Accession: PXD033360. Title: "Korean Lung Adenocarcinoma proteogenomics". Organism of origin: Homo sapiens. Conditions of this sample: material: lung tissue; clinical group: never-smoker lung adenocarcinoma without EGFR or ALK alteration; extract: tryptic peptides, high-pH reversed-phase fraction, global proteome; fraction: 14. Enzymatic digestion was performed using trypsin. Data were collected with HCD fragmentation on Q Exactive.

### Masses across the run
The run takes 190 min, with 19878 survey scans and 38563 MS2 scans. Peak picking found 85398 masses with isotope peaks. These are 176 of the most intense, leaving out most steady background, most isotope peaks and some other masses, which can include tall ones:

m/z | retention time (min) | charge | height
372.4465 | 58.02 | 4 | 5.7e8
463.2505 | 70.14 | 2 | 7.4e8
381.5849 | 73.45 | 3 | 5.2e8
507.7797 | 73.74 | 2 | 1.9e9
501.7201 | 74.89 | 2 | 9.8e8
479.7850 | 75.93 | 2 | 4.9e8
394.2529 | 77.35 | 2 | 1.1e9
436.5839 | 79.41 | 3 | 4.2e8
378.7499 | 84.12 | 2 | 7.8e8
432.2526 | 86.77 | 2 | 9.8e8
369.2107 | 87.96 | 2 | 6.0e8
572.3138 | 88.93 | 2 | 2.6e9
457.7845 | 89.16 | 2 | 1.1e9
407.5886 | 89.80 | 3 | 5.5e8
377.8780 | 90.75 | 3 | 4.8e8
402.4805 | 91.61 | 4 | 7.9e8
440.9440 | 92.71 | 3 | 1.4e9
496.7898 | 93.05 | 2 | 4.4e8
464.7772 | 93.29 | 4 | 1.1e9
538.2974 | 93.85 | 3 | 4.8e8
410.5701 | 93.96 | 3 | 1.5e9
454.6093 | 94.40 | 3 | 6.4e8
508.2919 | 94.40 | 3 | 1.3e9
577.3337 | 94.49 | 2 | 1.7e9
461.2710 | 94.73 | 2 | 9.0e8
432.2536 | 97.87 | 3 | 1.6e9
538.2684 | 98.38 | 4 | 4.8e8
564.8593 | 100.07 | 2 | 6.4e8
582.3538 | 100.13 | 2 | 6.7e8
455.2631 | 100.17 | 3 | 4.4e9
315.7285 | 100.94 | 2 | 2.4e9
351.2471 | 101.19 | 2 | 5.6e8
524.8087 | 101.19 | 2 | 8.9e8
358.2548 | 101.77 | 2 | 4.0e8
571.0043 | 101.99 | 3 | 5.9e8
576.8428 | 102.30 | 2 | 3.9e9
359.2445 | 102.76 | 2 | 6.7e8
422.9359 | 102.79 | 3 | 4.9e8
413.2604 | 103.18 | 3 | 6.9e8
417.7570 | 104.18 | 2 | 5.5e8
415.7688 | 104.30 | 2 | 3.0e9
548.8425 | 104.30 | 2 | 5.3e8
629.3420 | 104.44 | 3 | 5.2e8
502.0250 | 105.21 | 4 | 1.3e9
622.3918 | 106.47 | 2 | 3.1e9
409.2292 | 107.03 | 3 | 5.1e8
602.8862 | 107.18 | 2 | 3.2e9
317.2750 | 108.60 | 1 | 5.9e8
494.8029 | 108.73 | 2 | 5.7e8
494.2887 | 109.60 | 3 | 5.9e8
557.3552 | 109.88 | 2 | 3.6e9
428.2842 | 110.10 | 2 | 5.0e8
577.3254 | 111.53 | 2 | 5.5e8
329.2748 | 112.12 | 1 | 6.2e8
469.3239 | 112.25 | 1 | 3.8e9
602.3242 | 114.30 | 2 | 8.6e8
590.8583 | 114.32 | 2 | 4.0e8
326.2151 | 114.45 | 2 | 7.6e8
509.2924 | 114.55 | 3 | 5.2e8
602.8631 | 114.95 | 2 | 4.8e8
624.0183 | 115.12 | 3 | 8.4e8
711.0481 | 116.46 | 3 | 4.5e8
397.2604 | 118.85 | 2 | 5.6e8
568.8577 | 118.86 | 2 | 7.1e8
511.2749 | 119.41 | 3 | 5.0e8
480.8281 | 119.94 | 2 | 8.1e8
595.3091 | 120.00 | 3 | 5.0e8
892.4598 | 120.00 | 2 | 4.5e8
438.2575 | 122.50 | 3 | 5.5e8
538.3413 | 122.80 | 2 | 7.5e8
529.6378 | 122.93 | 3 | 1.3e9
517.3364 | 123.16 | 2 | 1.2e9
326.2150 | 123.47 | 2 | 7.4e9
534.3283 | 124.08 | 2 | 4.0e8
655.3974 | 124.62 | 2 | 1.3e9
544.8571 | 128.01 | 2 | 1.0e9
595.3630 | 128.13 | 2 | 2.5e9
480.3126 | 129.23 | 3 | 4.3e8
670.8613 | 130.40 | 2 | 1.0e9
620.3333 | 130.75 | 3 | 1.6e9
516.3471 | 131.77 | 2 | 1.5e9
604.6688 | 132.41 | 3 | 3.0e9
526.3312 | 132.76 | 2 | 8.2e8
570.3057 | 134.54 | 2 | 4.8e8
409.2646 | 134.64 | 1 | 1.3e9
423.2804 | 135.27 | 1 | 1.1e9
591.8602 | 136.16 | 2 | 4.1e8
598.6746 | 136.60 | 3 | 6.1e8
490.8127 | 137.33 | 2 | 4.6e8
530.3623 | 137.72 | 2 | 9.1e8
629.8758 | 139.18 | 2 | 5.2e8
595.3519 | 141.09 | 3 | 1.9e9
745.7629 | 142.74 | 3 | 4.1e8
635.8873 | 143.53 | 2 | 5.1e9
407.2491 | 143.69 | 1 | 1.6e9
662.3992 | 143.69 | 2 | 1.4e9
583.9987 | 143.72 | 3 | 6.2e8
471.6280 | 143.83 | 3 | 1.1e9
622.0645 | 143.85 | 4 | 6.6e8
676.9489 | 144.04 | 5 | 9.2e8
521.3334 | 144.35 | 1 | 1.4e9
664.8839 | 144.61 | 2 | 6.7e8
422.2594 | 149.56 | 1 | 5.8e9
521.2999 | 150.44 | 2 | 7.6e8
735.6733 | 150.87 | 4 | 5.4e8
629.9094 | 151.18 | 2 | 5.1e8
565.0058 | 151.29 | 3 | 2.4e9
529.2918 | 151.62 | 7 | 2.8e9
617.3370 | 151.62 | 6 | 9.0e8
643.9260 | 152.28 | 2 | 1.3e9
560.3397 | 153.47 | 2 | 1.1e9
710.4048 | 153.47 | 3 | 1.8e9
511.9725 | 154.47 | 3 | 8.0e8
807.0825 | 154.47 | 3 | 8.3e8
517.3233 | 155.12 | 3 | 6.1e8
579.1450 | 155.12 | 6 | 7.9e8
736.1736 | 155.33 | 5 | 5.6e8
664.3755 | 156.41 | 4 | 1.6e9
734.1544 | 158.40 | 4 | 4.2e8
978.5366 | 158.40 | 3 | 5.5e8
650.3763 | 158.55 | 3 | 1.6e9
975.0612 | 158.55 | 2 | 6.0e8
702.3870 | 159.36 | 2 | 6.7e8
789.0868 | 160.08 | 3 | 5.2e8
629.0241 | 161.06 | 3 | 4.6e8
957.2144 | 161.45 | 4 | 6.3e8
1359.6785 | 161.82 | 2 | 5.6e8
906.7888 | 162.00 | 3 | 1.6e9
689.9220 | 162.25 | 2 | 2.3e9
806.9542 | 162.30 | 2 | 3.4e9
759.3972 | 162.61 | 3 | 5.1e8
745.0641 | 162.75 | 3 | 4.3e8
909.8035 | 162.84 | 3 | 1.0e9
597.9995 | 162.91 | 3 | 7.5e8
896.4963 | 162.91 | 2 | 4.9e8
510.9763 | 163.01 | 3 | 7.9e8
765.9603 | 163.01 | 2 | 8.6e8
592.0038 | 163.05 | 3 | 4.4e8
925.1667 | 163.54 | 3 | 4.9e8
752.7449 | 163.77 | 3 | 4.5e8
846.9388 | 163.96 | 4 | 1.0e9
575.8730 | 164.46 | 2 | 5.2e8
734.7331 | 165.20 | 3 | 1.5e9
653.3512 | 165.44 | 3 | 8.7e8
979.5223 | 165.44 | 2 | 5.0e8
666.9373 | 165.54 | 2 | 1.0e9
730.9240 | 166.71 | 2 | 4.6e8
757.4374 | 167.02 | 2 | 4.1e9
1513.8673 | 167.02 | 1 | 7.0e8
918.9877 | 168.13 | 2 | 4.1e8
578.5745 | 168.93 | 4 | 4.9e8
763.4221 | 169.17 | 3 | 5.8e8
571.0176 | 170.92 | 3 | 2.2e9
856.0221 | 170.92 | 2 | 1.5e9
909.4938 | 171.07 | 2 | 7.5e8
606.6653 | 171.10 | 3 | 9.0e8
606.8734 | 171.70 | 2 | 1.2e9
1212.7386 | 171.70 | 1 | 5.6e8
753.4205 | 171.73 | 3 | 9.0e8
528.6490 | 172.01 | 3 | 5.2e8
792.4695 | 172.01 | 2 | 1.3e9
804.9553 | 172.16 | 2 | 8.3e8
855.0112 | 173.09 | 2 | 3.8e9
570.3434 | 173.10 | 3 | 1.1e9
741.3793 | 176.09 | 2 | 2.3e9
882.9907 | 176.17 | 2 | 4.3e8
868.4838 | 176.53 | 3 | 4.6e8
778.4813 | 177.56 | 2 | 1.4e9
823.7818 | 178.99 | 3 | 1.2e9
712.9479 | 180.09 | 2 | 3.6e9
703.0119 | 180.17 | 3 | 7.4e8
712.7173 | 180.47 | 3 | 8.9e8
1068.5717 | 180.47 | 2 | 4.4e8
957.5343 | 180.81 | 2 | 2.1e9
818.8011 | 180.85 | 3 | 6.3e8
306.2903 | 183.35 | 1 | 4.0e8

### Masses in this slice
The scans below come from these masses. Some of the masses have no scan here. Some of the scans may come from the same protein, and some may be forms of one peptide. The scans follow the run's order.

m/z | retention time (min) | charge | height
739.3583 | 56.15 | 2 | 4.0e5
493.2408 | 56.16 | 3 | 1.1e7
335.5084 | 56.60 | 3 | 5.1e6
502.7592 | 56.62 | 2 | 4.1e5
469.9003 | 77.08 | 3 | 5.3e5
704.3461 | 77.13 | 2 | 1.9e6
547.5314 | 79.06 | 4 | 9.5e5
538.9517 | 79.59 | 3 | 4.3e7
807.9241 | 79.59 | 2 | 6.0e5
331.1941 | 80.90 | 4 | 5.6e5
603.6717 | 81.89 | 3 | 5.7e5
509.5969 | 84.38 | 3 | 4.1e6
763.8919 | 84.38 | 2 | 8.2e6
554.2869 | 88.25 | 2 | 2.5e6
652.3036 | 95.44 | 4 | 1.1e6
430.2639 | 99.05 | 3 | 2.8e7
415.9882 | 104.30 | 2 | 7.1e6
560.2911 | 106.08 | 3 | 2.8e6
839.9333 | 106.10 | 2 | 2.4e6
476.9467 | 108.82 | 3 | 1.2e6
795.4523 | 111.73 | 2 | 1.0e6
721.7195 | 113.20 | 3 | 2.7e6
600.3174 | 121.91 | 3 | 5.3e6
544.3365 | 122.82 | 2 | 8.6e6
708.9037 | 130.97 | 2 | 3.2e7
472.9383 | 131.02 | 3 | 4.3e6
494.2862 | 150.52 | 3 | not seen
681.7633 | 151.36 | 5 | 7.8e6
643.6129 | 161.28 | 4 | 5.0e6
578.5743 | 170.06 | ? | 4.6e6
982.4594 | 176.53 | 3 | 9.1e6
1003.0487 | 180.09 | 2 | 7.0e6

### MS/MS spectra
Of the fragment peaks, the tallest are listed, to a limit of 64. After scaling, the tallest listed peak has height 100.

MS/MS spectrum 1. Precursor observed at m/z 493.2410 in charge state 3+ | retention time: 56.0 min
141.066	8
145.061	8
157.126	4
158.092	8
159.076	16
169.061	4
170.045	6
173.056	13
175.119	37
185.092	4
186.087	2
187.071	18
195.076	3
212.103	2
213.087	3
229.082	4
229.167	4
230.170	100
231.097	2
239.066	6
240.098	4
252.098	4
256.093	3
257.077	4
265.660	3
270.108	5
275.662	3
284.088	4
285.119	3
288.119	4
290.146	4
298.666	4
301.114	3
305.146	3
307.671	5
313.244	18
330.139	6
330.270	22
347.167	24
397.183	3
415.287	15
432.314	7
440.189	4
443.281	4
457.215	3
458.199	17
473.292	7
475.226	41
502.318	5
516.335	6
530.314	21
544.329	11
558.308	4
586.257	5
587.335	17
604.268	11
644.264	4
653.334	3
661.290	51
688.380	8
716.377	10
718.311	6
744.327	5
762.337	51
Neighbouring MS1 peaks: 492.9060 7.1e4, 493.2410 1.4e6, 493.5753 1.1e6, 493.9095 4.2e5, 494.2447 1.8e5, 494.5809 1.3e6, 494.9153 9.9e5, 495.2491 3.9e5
Peak identities: 175.119 y1 | 290.146 y2 | 347.167 y3 | 475.226 y4 | 604.268 y5 | 661.290 y6 | 762.337 y7 | 653.334 y10^2+ | 173.056 b2 | 530.314 b3 | 265.660 b3^2+ | 587.335 b4 | 716.377 b5 | 158.092 y1-NH3 | 330.139 y3-NH3 | 457.215 y4-H2O | 458.199 y4-NH3 | 586.257 y5-H2O | 644.264 y6-NH3 | 744.327 y7-H2O | 145.061 a2 | 502.318 a3 | 688.380 a5 | 141.066 internal TG-H2O | 159.076 internal TG | 169.061 internal GE-H2O | 186.087 internal QG | 187.071 internal GE | 213.087 internal ET-H2O | 231.097 internal ET | 270.108 internal GET-H2O | 288.119 internal GET | 301.114 internal QGD | 415.287 internal K[TMT6plex]G | 473.292 internal DK[TMT6plex] | 544.329 internal K[TMT6plex]GE | 230.170 tag ion
Ranking: {"GDK[TMT6plex]GETGEQGDR": "99%"}

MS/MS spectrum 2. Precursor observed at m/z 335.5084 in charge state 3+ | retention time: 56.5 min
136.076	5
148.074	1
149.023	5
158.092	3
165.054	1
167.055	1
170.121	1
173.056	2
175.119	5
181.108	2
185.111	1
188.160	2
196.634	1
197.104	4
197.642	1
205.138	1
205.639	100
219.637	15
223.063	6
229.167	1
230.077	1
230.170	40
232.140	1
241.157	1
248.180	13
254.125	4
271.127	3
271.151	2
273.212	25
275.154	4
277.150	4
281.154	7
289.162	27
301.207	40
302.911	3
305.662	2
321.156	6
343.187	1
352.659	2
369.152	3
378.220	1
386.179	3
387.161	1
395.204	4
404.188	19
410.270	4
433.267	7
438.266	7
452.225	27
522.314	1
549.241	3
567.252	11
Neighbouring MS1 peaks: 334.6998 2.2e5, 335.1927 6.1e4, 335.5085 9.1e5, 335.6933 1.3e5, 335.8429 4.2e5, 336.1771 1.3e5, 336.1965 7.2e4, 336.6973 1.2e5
Peak identities: 395.204 y3 | 452.225 y4 | 567.252 y5 | 352.659 y6^2+ | 301.207 b1 | 438.266 b2 | 219.637 b2^2+ | 277.150 b3^2+ | 305.662 b4^2+ | 321.156 y2-NH3 | 549.241 y5-H2O | 273.212 a1 | 410.270 a2 | 230.077 internal DGG | 271.151 internal GGR | 386.179 internal DGGR | 136.076 Y immonium | 230.170 tag ion
Ranking: {"[TMT6plex]-AHDGGRY": "85%", "another sequence or form": "15%"}

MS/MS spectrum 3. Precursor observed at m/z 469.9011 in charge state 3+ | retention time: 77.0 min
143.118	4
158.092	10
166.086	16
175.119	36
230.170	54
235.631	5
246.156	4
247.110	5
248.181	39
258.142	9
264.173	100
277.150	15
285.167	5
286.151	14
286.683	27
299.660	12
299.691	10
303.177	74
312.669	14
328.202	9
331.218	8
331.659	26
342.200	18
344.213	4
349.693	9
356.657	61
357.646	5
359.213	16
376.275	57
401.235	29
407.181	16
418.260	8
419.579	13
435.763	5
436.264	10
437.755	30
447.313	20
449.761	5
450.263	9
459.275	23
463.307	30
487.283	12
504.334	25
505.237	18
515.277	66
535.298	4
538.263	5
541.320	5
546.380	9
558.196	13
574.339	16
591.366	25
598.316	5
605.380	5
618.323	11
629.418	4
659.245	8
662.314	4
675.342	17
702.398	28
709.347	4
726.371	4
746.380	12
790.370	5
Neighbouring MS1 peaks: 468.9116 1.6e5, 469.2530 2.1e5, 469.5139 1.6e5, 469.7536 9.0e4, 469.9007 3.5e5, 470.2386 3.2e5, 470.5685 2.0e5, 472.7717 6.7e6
Peak identities: 175.119 y1 | 303.177 y2 | 505.237 y4 | 618.323 y5 | 675.342 y6 | 746.380 y7 | 344.213 b1 | 401.235 b2 | 515.277 b3 | 662.314 b4 | 790.370 b6 | 158.092 y1-NH3 | 285.167 y2-H2O | 286.151 y2-NH3 | 598.316 b4-CH4SO | 726.371 b6-CH4SO | 487.283 a3 | 230.170 tag ion
Ranking: {"[TMT6plex]-NGNM[Oxidation]AGISDQR": "99%"}

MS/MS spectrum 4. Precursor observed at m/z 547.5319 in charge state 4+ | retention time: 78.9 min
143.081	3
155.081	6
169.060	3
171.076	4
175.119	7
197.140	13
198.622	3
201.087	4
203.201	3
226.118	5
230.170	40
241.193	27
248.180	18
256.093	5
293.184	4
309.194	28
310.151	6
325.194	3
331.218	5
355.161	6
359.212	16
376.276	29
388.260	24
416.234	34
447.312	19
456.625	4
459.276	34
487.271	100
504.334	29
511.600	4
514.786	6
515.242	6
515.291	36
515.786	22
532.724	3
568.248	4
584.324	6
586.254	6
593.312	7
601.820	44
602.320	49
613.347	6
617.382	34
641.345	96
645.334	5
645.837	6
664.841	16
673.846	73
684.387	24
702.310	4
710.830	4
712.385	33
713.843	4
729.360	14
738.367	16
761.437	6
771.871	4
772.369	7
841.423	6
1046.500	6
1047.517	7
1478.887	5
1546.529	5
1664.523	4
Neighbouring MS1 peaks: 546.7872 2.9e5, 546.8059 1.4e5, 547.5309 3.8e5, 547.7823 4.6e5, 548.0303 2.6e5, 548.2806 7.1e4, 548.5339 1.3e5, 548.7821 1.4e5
Peak identities: 376.276 y1 | 447.312 y2 | 504.334 y3 | 617.382 y4 | 309.194 y4^2+ | 761.437 y6 | 601.820 y10^2+ | 645.334 y11^2+ | 673.846 y12^2+ | 738.367 y13^2+ | 359.212 b1 | 416.234 b2 | 487.271 b3 | 584.324 b4 | 641.345 b5 | 712.385 b6 | 841.423 b7 | 713.843 b13^2+ | 593.312 y10-NH3^2+ | 664.841 y12-H2O^2+ | 729.360 y13-H2O^2+ | 331.218 a1 | 459.276 a3 | 613.347 a5 | 684.387 a6 | 143.081 internal P[Oxidation]G-CO | 155.081 internal PG | 171.076 internal P[Oxidation]G | 201.087 internal AE | 226.118 internal GAP | 355.161 internal PGAE | 586.254 internal P[Oxidation]GRDGS | 230.170 tag ion | 602.320 y10^2+ isotope | 645.837 y11^2+ isotope
Ranking: {"[TMT6plex]-EGAPGAEGSP[Oxidation]GRDGSP[Oxidation]GAK[TMT6plex]": "70%", "another sequence or form": "30%"}

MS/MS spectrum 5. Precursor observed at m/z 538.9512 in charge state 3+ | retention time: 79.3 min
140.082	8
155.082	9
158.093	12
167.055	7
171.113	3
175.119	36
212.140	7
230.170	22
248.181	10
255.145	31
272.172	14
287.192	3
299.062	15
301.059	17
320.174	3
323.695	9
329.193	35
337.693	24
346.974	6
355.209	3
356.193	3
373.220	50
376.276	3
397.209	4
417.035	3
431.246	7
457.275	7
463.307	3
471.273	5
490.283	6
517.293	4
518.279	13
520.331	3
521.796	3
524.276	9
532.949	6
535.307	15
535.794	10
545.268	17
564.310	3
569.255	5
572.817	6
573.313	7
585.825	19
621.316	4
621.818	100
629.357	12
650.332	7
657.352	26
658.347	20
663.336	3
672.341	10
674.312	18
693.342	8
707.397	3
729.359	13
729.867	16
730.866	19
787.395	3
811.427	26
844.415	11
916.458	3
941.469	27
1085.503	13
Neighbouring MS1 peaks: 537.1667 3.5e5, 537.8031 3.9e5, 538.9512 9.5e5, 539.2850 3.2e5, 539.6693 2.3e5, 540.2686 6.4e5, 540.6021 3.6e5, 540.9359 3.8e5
Peak identities: 175.119 y1 | 272.172 y2 | 373.220 y3 | 545.268 y5 | 674.312 y6 | 787.395 y7 | 844.415 y8 | 941.469 y9 | 621.316 y12^2+ | 287.192 b1 | 431.246 b3 | 518.279 b4 | 337.693 b5^2+ | 471.273 b8^2+ | 535.794 b9^2+ | 564.310 b10^2+ | 621.818 b11^2+ | 672.341 b12^2+ | 158.093 y1-NH3 | 255.145 y2-NH3 | 355.209 y3-H2O | 356.193 y3-NH3 | 657.352 b5-NH3 | 811.427 b7-NH3 | 663.336 b12-H2O^2+ | 490.283 a4 | 532.949 precursor-H2O^3+ | 155.082 internal PG | 171.113 internal GI | 397.209 internal PGIE | 569.255 internal PGIEGD | 230.170 tag ion
Ranking: {"[TMT6plex]-GSGSRPGIEGDTPR": "99%"}

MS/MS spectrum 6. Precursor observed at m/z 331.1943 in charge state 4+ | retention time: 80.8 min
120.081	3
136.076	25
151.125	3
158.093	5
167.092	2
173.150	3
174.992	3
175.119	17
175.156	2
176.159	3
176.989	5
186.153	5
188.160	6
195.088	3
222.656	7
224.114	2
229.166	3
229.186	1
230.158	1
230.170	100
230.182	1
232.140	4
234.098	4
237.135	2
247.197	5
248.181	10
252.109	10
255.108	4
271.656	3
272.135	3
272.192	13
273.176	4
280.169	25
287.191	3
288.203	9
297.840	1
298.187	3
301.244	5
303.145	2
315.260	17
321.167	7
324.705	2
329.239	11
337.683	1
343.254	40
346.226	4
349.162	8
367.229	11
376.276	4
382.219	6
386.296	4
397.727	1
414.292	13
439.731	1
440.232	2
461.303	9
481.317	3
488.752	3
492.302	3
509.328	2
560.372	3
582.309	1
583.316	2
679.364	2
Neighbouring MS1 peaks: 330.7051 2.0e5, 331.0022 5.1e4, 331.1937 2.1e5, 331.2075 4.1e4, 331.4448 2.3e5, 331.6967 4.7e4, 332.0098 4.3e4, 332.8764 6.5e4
Peak identities: 175.119 y1 | 288.203 y2 | 222.656 y3^2+ | 280.169 y4^2+ | 337.683 y5^2+ | 329.239 b1 | 492.302 b2 | 324.705 b3^2+ | 382.219 b4^2+ | 439.731 b5^2+ | 158.093 y1-NH3 | 271.656 y4-NH3^2+ | 488.752 y7-NH3^2+ | 301.244 a1 | 136.076 Y immonium | 230.170 tag ion
Ranking: {"[TMT6plex]-VYRDDRLR": "98%"}

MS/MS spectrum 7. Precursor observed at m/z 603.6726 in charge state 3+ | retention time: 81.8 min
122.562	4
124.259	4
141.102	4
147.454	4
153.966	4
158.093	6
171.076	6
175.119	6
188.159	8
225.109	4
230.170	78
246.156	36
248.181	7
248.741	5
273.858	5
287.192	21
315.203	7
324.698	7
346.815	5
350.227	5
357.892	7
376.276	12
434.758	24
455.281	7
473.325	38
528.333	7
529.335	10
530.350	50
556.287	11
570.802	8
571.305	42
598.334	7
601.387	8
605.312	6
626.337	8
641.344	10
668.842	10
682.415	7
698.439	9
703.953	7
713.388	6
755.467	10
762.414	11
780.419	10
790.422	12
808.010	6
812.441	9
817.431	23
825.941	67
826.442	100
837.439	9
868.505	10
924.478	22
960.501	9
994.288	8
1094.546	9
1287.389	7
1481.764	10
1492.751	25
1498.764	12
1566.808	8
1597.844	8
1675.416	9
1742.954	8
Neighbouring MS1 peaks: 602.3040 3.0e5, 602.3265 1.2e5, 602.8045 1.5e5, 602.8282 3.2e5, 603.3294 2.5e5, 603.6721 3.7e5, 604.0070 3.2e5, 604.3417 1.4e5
Peak identities: 376.276 y1 | 473.325 y2 | 530.350 y3 | 601.387 y4 | 698.439 y5 | 755.467 y6 | 868.505 y7 | 434.758 y7^2+ | 713.388 y13^2+ | 287.192 b1 | 455.281 b3 | 641.344 b5 | 556.287 b10^2+ | 668.842 b13^2+ | 780.419 b6-NH3 | 837.439 b7-NH3 | 924.478 b8-NH3 | 1094.546 b10-NH3 | 230.170 tag ion
Ranking: {"[TMT6plex]-GPAGERGSP[Oxidation]GPAGPK[TMT6plex]": "90%"}

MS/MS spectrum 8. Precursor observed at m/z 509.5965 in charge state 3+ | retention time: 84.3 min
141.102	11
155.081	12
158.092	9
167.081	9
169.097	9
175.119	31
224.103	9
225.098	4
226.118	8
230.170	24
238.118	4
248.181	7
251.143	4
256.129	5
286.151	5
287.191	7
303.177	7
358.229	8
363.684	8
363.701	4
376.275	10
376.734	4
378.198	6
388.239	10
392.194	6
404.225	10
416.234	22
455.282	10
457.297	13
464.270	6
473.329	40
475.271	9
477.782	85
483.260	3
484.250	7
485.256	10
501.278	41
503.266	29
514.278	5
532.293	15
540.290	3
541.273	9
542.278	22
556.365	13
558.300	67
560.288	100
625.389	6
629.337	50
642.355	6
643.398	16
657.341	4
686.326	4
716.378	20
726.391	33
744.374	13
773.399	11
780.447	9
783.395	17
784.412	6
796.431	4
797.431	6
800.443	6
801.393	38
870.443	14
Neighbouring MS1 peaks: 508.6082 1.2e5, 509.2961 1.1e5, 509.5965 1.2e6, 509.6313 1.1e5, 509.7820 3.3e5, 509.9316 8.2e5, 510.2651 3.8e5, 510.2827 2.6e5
Peak identities: 175.119 y1 | 303.177 y3 | 404.225 y4 | 501.278 y5 | 251.143 y5^2+ | 558.300 y6 | 629.337 y7 | 726.391 y8 | 363.701 y8^2+ | 870.443 y10 | 484.250 y11^2+ | 287.191 b1 | 416.234 b2 | 503.266 b3 | 560.288 b4 | 657.341 b5 | 744.374 b6 | 801.393 b7 | 158.092 y1-NH3 | 286.151 y3-NH3 | 540.290 y6-H2O | 541.273 y6-NH3 | 485.256 b3-H2O | 542.278 b4-H2O | 388.239 a2 | 475.271 a3 | 532.293 a4 | 716.378 a6 | 773.399 a7 | 141.102 internal PA-CO | 155.081 internal GP | 169.097 internal PA | 226.118 internal GPA | 238.118 internal GPT-H2O | 256.129 internal GPT | 230.170 tag ion
Ranking: {"[TMT6plex]-GESGPSGPAGPTGAR": "99%"}

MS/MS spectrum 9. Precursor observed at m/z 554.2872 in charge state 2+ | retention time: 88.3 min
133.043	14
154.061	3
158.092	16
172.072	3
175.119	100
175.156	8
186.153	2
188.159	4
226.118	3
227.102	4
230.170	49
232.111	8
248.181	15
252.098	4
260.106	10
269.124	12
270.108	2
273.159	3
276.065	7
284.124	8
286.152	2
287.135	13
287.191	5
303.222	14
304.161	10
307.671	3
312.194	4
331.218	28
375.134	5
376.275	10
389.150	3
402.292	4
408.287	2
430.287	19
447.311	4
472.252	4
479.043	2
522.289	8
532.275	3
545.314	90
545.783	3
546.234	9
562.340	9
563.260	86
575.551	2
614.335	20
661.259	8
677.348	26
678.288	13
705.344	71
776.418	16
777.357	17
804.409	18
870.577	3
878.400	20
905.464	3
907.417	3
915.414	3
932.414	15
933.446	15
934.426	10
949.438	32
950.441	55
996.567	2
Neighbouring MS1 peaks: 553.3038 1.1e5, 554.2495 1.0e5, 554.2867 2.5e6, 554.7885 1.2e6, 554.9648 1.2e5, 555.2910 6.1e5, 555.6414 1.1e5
Peak identities: 175.119 y1 | 304.161 y2 | 563.260 y4 | 678.288 y5 | 777.357 y6 | 331.218 b1 | 430.287 b2 | 545.314 b3 | 705.344 b4 | 804.409 b5 | 933.446 b6 | 158.092 y1-NH3 | 286.152 y2-H2O | 287.135 y2-NH3 | 546.234 y4-NH3 | 661.259 y5-NH3 | 303.222 a1 | 402.292 a2 | 677.348 a4 | 776.418 a5 | 905.464 a6 | 232.111 internal C[Carbamidomethyl]V-CO | 260.106 internal C[Carbamidomethyl]V | 276.065 internal DC[Carbamidomethyl] | 375.134 internal VDC[Carbamidomethyl] | 389.150 internal C[Carbamidomethyl]VE | 133.043 C(cam) immonium | 230.170 tag ion
Ranking: {"[TMT6plex]-TVDC[Carbamidomethyl]VER": "98%"}

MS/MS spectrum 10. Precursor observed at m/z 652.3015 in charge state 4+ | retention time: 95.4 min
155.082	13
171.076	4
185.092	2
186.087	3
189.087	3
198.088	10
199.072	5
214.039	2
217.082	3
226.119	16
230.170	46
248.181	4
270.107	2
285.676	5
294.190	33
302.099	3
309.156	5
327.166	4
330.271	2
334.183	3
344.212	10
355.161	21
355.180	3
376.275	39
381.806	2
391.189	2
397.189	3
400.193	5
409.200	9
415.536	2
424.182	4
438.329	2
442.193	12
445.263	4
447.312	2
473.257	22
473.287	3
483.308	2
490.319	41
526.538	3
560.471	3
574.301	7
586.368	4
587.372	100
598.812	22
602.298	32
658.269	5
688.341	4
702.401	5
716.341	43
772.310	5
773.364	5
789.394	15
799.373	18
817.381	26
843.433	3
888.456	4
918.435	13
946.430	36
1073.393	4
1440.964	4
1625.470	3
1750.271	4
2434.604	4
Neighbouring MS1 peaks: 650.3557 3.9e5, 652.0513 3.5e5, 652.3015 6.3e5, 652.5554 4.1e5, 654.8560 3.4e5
Peak identities: 376.275 y1 | 490.319 y2 | 587.372 y3 | 294.190 y3^2+ | 702.401 y4 | 888.456 y6 | 344.212 b1 | 473.257 b2 | 602.298 b3 | 716.341 b4 | 946.430 b6 | 473.287 y2-NH3 | 285.676 y3-NH3^2+ | 799.373 b5-H2O | 445.263 a2 | 574.301 a3 | 918.435 a6 | 155.082 internal PG | 186.087 internal NA | 189.087 internal ES-CO | 199.072 internal ES-H2O | 217.082 internal ES | 226.119 internal PGA | 302.099 internal ADD | 355.161 internal EPGA | 442.193 internal NTEP | 230.170 tag ion
Ranking: {"[TMT6plex]-NEENTEPGAESSENADDPNK[TMT6plex] as its M+1 isotope": "80%", "[TMT6plex]-NEENTEPGAESSEN[Deamidated]ADDPNK[TMT6plex]": "20%"}
The extra dalton could be deamidation or an isotope peak.

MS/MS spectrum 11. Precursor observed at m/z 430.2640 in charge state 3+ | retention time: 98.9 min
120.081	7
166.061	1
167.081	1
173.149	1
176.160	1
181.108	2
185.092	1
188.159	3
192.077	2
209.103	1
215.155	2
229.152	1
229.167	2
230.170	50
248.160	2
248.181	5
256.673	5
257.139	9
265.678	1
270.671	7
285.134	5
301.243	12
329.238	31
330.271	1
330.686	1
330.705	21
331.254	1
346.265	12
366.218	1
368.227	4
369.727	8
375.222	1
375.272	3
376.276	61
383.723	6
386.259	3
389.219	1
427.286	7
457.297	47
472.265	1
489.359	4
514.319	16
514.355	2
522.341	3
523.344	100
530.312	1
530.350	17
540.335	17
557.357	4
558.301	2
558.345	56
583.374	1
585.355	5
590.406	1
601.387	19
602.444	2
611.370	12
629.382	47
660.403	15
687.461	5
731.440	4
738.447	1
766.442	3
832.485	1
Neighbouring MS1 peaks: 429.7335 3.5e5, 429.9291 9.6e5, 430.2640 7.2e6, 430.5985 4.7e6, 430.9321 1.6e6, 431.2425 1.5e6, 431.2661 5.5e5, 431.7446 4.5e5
Peak identities: 376.276 y1 | 523.344 y2 | 660.403 y3 | 330.705 y3^2+ | 731.440 y4 | 832.485 y5 | 329.238 b1 | 457.297 b2 | 558.345 b3 | 629.382 b4 | 766.442 b5 | 383.723 b5^2+ | 472.265 y6-NH3^2+ | 540.335 b3-H2O | 611.370 b4-H2O | 301.243 a1 | 530.350 a3 | 601.387 a4 | 738.447 a5 | 181.108 internal AH-CO | 209.103 internal AH | 257.139 internal HF-CO | 285.134 internal HF | 120.081 F immonium | 230.170 tag ion
Ranking: {"[TMT6plex]-VQTAHFK[TMT6plex]": "99%"}

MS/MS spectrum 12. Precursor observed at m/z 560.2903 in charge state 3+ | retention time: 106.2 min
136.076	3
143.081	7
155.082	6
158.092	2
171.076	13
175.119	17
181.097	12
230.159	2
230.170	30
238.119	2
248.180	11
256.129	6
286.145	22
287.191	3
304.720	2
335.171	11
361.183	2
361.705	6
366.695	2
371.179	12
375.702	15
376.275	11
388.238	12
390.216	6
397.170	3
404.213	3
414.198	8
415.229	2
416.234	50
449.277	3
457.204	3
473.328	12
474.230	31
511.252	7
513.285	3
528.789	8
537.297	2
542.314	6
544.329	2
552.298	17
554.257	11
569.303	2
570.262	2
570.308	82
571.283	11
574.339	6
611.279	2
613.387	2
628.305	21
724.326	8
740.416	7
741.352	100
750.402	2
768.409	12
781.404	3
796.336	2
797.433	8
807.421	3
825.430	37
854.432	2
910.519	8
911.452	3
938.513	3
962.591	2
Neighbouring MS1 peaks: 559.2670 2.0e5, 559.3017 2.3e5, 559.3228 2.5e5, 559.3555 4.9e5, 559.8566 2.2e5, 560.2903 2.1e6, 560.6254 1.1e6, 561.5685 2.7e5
Peak identities: 175.119 y1 | 361.183 y3 | 181.097 y3^2+ | 474.230 y4 | 571.283 y5 | 286.145 y5^2+ | 628.305 y6 | 741.352 y7 | 371.179 y7^2+ | 854.432 y8 | 911.452 y9 | 287.191 b1 | 416.234 b2 | 513.285 b3 | 570.308 b4 | 768.409 b6 | 825.430 b7 | 938.513 b8 | 158.092 y1-NH3 | 457.204 y4-NH3 | 554.257 y5-NH3 | 611.279 y6-NH3 | 724.326 y7-NH3 | 552.298 b4-H2O | 750.402 b6-H2O | 807.421 b7-H2O | 388.238 a2 | 542.314 a4 | 740.416 a6 | 797.433 a7 | 910.519 a8 | 143.081 internal P[Oxidation]G-CO | 155.082 internal PG | 171.076 internal P[Oxidation]G | 238.119 internal GPT-H2O | 256.129 internal GPT | 397.170 internal PP[Oxidation]GE | 230.170 tag ion
Ranking: {"[TMT6plex]-GEPGPTGLP[Oxidation]GPP[Oxidation]GER": "90%"}

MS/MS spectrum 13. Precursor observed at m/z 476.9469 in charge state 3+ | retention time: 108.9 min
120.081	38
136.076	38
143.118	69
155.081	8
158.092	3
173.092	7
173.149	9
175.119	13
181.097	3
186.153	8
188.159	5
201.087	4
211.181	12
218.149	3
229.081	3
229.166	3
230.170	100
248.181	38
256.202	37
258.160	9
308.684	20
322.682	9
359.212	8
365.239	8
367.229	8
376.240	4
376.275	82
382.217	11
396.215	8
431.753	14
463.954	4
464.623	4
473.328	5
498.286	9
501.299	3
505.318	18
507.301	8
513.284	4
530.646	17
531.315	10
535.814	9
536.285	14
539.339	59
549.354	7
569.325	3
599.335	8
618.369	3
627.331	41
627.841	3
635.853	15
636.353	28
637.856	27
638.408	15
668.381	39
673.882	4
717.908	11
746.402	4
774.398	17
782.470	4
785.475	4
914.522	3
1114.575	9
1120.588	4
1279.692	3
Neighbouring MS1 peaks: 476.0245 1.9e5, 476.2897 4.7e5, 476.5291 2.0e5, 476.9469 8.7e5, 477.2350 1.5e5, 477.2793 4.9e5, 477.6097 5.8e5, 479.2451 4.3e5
Peak identities: 376.275 y1 | 539.339 y2 | 638.408 y3 | 785.475 y4 | 914.522 y5 | 535.814 y6^2+ | 359.212 b1 | 258.160 b2^2+ | 322.682 b3^2+ | 396.215 b4^2+ | 498.286 b2-NH3 | 627.331 b3-NH3 | 774.398 b4-NH3 | 120.081 F immonium | 136.076 Y immonium | 230.170 tag ion
Ranking: {"[TMT6plex]-EREFVYK[TMT6plex]": "99%"}

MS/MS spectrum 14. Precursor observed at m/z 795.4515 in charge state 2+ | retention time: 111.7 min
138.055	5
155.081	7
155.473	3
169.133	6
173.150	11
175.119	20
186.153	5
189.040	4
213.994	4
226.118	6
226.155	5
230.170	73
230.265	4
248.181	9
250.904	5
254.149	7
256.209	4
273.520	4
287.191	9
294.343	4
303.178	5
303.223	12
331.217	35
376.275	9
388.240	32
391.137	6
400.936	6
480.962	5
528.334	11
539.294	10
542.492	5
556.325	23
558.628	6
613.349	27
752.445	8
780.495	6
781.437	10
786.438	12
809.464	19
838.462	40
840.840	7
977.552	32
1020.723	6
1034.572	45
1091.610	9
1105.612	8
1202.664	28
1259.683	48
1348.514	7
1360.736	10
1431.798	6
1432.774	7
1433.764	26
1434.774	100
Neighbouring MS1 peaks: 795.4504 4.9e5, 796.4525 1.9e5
Peak identities: 175.119 y1 | 303.178 y3 | 752.445 y8 | 809.464 y9 | 977.552 y11 | 1105.612 y13 | 1202.664 y14 | 1259.683 y15 | 331.217 b1 | 388.240 b2 | 556.325 b4 | 613.349 b5 | 781.437 b7 | 838.462 b8 | 1034.572 b10 | 1091.610 b11 | 539.294 y6-NH3 | 303.223 a1 | 528.334 a4 | 786.438 precursor-H2O^2+ | 155.081 internal GP | 226.118 internal GPA | 254.149 internal GPV | 230.170 tag ion
Ranking: {"[TMT6plex]-TGPAGPAGPVGPVGAR": "99%"}

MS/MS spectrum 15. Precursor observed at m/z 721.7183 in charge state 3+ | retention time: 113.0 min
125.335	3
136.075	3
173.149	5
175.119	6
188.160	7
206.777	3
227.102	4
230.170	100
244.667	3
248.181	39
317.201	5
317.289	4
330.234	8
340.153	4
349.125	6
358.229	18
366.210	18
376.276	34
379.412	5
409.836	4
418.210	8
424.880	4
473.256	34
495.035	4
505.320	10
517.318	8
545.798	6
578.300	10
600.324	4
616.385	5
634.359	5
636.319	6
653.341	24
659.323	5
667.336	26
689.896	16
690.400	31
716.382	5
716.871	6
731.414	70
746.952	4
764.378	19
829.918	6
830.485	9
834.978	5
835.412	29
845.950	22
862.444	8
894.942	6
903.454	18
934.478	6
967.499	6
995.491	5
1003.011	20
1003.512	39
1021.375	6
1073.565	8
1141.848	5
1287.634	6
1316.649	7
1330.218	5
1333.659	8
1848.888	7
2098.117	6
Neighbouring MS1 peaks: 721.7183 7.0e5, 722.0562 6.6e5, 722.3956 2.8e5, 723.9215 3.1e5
Peak identities: 376.276 y1 | 505.320 y2 | 634.359 y3 | 731.414 y4 | 366.210 y4^2+ | 830.485 y5 | 1073.565 y7 | 845.950 y12^2+ | 903.454 y13^2+ | 358.229 b1 | 473.256 b2 | 636.319 b3 | 764.378 b4 | 835.412 b5 | 934.478 b6 | 545.798 b7^2+ | 1333.659 b9 | 667.336 b9^2+ | 716.871 b10^2+ | 829.918 b12^2+ | 894.942 y13-NH3^2+ | 1316.649 b9-NH3 | 330.234 a1 | 227.102 internal PE | 136.075 Y immonium | 230.170 tag ion
Ranking: {"[TMT6plex]-QDYQAVRNEVPEEK[TMT6plex]": "99%"}

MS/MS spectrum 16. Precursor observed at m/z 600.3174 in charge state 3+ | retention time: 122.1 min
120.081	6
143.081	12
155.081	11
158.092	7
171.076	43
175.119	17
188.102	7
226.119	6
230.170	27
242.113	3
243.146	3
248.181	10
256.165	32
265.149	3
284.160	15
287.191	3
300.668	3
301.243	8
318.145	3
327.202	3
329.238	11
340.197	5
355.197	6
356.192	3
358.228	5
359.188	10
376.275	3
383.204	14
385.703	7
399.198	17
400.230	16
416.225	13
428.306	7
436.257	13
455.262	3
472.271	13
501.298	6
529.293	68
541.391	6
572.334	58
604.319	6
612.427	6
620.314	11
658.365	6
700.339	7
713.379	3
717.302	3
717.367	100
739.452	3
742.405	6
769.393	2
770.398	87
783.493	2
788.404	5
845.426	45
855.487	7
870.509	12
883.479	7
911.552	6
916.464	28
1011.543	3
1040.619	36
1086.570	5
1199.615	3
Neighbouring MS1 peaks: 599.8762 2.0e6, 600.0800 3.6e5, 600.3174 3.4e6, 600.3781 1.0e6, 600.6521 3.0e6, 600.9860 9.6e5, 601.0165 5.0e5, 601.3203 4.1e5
Peak identities: 175.119 y1 | 416.225 y4 | 620.314 y6 | 717.367 y7 | 359.188 y7^2+ | 788.404 y8 | 845.426 y9 | 916.464 y10 | 1086.570 y12 | 1199.615 y13 | 287.191 b1 | 358.228 b2 | 472.271 b3 | 529.293 b4 | 713.379 b6 | 770.398 b7 | 883.479 b8 | 1011.543 b10 | 158.092 y1-NH3 | 399.198 y4-NH3 | 700.339 y7-NH3 | 501.298 a4 | 742.405 a7 | 855.487 a8 | 143.081 internal P[Oxidation]G-CO | 155.081 internal PG | 171.076 internal P[Oxidation]G | 226.119 internal GAP | 242.113 internal GAP[Oxidation] | 284.160 internal P[Oxidation]GI | 318.145 internal GFP[Oxidation] | 355.197 internal AP[Oxidation]GI | 120.081 F immonium | 230.170 tag ion
Ranking: {"[TMT6plex]-GANGAP[Oxidation]GIAGAPGFP[Oxidation]GAR": "35%", "[TMT6plex]-GANGAP[Oxidation]GIAGAP[Oxidation]GFPGAR": "35%", "another sequence or form": "30%"}
Too few site-determining ions to place the modification firmly.

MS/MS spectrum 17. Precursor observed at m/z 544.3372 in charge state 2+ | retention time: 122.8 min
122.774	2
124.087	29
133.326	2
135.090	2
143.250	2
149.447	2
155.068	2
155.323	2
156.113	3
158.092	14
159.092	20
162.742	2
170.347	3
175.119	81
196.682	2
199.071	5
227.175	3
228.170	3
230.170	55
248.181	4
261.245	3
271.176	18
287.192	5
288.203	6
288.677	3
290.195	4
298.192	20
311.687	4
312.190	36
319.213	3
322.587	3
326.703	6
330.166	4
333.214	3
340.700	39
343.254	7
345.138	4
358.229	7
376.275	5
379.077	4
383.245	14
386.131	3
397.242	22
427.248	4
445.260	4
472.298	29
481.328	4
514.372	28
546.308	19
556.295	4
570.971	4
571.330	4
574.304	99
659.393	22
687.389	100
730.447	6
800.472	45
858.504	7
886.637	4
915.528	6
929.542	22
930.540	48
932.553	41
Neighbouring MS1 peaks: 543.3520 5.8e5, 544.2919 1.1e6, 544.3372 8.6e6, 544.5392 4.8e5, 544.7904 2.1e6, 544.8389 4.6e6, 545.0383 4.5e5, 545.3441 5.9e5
Peak identities: 175.119 y1 | 288.203 y2 | 514.372 y4 | 730.447 y6 | 287.192 b1 | 358.229 b2 | 445.260 b3 | 574.304 b4 | 687.389 b5 | 800.472 b6 | 158.092 y1-NH3 | 271.176 y2-NH3 | 427.248 b3-H2O | 556.295 b4-H2O | 546.308 a4 | 659.393 a5 | 227.175 internal II | 330.166 internal SEI | 230.170 tag ion
Ranking: {"[TMT6plex]-GASEIILR": "99%"}

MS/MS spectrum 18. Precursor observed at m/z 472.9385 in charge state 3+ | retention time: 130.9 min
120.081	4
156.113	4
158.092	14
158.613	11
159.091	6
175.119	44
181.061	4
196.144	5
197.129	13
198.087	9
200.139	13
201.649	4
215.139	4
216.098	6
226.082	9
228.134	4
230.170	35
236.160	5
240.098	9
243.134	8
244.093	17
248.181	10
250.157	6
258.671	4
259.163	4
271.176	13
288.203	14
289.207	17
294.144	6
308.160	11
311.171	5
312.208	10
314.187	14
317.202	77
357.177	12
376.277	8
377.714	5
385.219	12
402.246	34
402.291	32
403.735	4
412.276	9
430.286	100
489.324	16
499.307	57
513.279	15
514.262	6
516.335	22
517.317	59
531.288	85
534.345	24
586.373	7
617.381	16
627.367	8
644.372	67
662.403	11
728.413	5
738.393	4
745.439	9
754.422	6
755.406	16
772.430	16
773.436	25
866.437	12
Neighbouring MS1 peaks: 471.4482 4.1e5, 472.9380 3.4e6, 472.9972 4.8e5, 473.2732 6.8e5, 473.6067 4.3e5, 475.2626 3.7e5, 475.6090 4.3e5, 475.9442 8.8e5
Peak identities: 175.119 y1 | 288.203 y2 | 402.246 y3 | 531.288 y4 | 644.372 y5 | 772.430 y6 | 317.202 b1 | 430.286 b2 | 517.317 b3 | 773.436 b5 | 158.092 y1-NH3 | 271.176 y2-NH3 | 385.219 y3-NH3 | 513.279 y4-H2O | 514.262 y4-NH3 | 754.422 y6-H2O | 755.406 y6-NH3 | 377.714 y6-H2O^2+ | 412.276 b2-H2O | 499.307 b3-H2O | 627.367 b4-H2O | 289.207 a1 | 402.291 a2 | 489.324 a3 | 745.439 a5 | 198.087 internal SQ-H2O | 200.139 internal NI-CO | 215.139 internal IE-CO | 216.098 internal SQ | 226.082 internal EN-H2O | 228.134 internal NI | 243.134 internal IE | 244.093 internal EN | 357.177 internal IEN | 230.170 tag ion
Ranking: {"[TMT6plex]-SLSQQIENIR": "99%"}

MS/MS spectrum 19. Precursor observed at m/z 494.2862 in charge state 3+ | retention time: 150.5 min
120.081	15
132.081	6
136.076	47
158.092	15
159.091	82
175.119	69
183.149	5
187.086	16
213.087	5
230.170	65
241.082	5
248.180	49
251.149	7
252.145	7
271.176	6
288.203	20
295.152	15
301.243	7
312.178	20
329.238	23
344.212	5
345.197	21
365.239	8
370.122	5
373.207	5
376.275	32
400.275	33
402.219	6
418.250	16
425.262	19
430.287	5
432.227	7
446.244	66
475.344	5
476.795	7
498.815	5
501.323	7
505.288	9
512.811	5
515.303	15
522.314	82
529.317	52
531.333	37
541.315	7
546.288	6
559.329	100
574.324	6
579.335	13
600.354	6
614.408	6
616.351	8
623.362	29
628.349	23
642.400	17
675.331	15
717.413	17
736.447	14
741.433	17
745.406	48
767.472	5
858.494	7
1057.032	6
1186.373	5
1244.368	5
Peak identities: 175.119 y1 | 312.178 y2 | 425.262 y3 | 522.314 y4 | 623.362 y5 | 736.447 y6 | 345.197 b1 | 446.244 b2 | 559.329 b3 | 745.406 b4 | 858.494 b5 | 158.092 y1-NH3 | 295.152 y2-NH3 | 505.288 y4-NH3 | 541.315 b3-H2O | 418.250 a2 | 531.333 a3 | 717.413 a4 | 251.149 internal LH | 159.091 W immonium | 230.170 tag ion
Ranking: {"[TMT6plex]-DTLWLTPLHR": "99%"}

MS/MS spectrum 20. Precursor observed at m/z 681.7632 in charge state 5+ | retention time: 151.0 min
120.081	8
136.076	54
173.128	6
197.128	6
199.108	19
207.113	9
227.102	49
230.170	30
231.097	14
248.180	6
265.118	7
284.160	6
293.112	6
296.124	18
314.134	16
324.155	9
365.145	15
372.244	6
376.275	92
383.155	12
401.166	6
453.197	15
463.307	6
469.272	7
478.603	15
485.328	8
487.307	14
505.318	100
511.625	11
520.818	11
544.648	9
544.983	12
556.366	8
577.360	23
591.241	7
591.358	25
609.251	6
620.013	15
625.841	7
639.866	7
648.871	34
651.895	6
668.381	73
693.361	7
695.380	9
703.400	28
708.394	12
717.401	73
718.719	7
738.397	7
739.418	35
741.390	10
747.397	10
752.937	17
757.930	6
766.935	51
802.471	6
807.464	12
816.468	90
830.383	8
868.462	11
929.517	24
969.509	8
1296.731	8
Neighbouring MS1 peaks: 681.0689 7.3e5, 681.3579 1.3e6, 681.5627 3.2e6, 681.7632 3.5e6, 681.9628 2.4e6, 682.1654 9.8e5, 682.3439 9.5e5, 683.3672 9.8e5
Peak identities: 376.275 y1 | 505.318 y2 | 668.381 y3 | 739.418 y4 | 868.462 y5 | 969.509 y6 | 372.244 b2 | 485.328 b3 | 556.366 b4 | 487.307 y2-H2O | 1296.731 b12-CH4SO | 296.124 internal PES-H2O | 314.134 internal PES | 324.155 internal PEP | 401.166 internal PESS | 453.197 internal PEPE | 136.076 Y immonium | 230.170 tag ion
Ranking: {"[TMT6plex]-AALAGGTTM[Oxidation]IIDHVVPEPESSLTEAYEK[TMT6plex] as its M+1 isotope": "65%", "[TMT6plex]-AALAGGTTMIIDHVVPEP[Oxidation]ESSLTEAYEK[TMT6plex] as its M+1 isotope": "15%", "[TMT6plex]-AALAGGTTMIIDHVVP[Oxidation]EPESSLTEAYEK[TMT6plex] as its M+1 isotope": "15%"}
Too few site-determining ions to place the modification firmly.

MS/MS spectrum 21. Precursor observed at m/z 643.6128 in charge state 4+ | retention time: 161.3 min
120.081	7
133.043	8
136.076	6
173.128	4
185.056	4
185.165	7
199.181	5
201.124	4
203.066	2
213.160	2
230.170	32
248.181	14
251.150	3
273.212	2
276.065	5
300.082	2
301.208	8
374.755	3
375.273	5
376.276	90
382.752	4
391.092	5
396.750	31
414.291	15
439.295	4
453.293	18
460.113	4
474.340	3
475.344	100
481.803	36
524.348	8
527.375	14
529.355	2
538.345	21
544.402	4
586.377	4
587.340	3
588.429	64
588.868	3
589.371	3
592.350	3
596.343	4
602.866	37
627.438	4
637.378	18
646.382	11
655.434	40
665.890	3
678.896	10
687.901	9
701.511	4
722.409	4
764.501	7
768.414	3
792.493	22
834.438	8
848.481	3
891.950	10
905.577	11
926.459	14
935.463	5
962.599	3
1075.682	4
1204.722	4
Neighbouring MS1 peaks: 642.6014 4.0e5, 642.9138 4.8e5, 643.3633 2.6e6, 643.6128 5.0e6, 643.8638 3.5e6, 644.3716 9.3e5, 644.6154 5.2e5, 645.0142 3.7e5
Peak identities: 376.276 y1 | 475.344 y2 | 588.429 y3 | 701.511 y4 | 301.208 b1 | 414.291 b2 | 527.375 b3 | 655.434 b4 | 792.493 b5 | 396.750 b5^2+ | 905.577 b6 | 453.293 b6^2+ | 962.599 b7 | 481.803 b7^2+ | 1075.682 b8 | 538.345 b8^2+ | 1204.722 b9 | 602.866 b9^2+ | 646.382 b10^2+ | 834.438 b13^2+ | 891.950 b14^2+ | 935.463 b15^2+ | 637.378 b10-H2O^2+ | 687.901 b11-H2O^2+ | 768.414 b12-NH3^2+ | 926.459 b15-H2O^2+ | 273.212 a1 | 627.438 a4 | 764.501 a5 | 173.128 internal SI-CO | 185.056 internal DS-H2O | 185.165 internal IV-CO | 201.124 internal SI | 203.066 internal DS | 213.160 internal IV | 251.150 internal HL | 276.065 internal C[Carbamidomethyl]D | 391.092 internal C[Carbamidomethyl]DD | 133.043 C(cam) immonium | 230.170 tag ion
Ranking: {"[TMT6plex]-AILQHLGLESTC[Carbamidomethyl]DDSIIVK[TMT6plex] as its M+1 isotope": "99%"}

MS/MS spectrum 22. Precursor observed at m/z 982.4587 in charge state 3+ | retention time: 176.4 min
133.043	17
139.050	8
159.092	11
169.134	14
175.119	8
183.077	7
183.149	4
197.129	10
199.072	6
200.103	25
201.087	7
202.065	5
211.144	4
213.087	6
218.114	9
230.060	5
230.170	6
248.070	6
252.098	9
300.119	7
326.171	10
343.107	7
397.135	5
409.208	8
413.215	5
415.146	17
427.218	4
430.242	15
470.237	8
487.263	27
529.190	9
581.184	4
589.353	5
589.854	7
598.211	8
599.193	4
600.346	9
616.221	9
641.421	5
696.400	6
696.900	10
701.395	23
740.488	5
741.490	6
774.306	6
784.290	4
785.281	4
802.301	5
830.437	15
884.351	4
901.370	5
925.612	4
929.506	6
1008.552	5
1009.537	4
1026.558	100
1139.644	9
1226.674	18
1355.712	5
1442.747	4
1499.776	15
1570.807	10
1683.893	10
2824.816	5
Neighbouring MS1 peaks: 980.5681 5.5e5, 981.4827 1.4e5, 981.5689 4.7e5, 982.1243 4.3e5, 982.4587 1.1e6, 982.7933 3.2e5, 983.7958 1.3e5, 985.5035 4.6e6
Peak identities: no assignments
Ranking: unassigned

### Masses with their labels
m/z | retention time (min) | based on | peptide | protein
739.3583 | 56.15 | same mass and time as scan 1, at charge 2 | GDK[TMT6plex]GETGEQGDR | COL1A1
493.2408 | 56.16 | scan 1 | GDK[TMT6plex]GETGEQGDR | COL1A1
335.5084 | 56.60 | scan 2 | [TMT6plex]-AHDGGRY | COL1A1
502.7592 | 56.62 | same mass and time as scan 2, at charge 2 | [TMT6plex]-AHDGGRY | COL1A1
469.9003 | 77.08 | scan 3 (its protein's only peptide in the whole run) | [TMT6plex]-NGNM[Oxidation]AGISDQR | SERPIND1 (rests on one peptide)
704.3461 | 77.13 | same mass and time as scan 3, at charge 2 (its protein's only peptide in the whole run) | [TMT6plex]-NGNM[Oxidation]AGISDQR | SERPIND1 (rests on one peptide)
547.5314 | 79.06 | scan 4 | [TMT6plex]-EGAPGAEGSP[Oxidation]GRDGSP[Oxidation]GAK[TMT6plex] (uncertain) | COL1A1, if the peptide is right
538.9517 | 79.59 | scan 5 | [TMT6plex]-GSGSRPGIEGDTPR | DPYSL3
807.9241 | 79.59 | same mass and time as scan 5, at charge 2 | [TMT6plex]-GSGSRPGIEGDTPR | DPYSL3
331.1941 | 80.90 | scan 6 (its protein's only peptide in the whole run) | [TMT6plex]-VYRDDRLR | DNAJB14 (rests on one peptide)
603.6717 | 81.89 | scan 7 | [TMT6plex]-GPAGERGSP[Oxidation]GPAGPK[TMT6plex] | COL1A1
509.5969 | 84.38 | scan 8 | [TMT6plex]-GESGPSGPAGPTGAR | COL1A1
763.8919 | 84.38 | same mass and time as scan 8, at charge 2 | [TMT6plex]-GESGPSGPAGPTGAR | COL1A1
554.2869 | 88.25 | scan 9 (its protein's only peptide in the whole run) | [TMT6plex]-TVDC[Carbamidomethyl]VER | PHLDA1 (rests on one peptide)
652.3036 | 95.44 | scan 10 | [TMT6plex]-NEENTEPGAESSENADDPNK[TMT6plex] as its M+1 isotope (uncertain) | MATR3
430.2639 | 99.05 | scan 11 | [TMT6plex]-VQTAHFK[TMT6plex] | C8A
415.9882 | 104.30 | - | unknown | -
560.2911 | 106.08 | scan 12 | [TMT6plex]-GEPGPTGLP[Oxidation]GPP[Oxidation]GER | COL1A1
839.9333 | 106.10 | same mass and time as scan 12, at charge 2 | [TMT6plex]-GEPGPTGLP[Oxidation]GPP[Oxidation]GER | COL1A1
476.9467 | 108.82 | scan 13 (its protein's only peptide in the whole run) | [TMT6plex]-EREFVYK[TMT6plex] | FERRY3 (rests on one peptide)
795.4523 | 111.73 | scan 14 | [TMT6plex]-TGPAGPAGPVGPVGAR | COL1A1
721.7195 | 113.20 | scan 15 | [TMT6plex]-QDYQAVRNEVPEEK[TMT6plex] | ATP2B4
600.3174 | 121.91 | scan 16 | [TMT6plex]-GANGAP[Oxidation]GIAGAPGFP[Oxidation]GAR (only a guess) | COL1A1, if the peptide is right
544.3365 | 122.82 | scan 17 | [TMT6plex]-GASEIILR | ATP2B4
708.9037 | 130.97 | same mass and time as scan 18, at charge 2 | [TMT6plex]-SLSQQIENIR | COL1A1
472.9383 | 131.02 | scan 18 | [TMT6plex]-SLSQQIENIR | COL1A1
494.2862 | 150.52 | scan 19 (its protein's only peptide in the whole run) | [TMT6plex]-DTLWLTPLHR | ANKRD52 (rests on one peptide)
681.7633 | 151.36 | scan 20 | [TMT6plex]-AALAGGTTM[Oxidation]IIDHVVPEPESSLTEAYEK[TMT6plex] as its M+1 isotope (site uncertain) | DPYSL3 (or a close relative)
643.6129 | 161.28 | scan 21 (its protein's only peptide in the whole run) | [TMT6plex]-AILQHLGLESTC[Carbamidomethyl]DDSIIVK[TMT6plex] as its M+1 isotope | HK2 (rests on one peptide)
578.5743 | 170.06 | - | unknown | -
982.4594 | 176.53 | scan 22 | unknown | -
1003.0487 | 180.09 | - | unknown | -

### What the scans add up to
- Scans 1, 2, 7, 8, 12, 14 and 18: 7 peptides of Collagen alpha-1(I) chain (COL1A1, P02452). These scans cover residues 473-487, 506-520, 782-796, 1069-1084, 1094-1105, 1209-1215 and 1237-1246 of its 1464 residues. Scans 4 and 16 may belong here too.
- Scans 5 and 20: 2 peptides of Isoform LCRMP-4 of Dihydropyrimidinase-related protein 3 (DPYSL3, Q14195-2). These scans cover residues 74-87 and 209-236 of its 684 residues. 1 of the peptides could also come from a close relative.
- Scans 15 and 17: 2 peptides of Plasma membrane calcium-transporting ATPase 4 (ATP2B4, P23634). These scans cover residues 548-561 and 592-599 of its 1241 residues.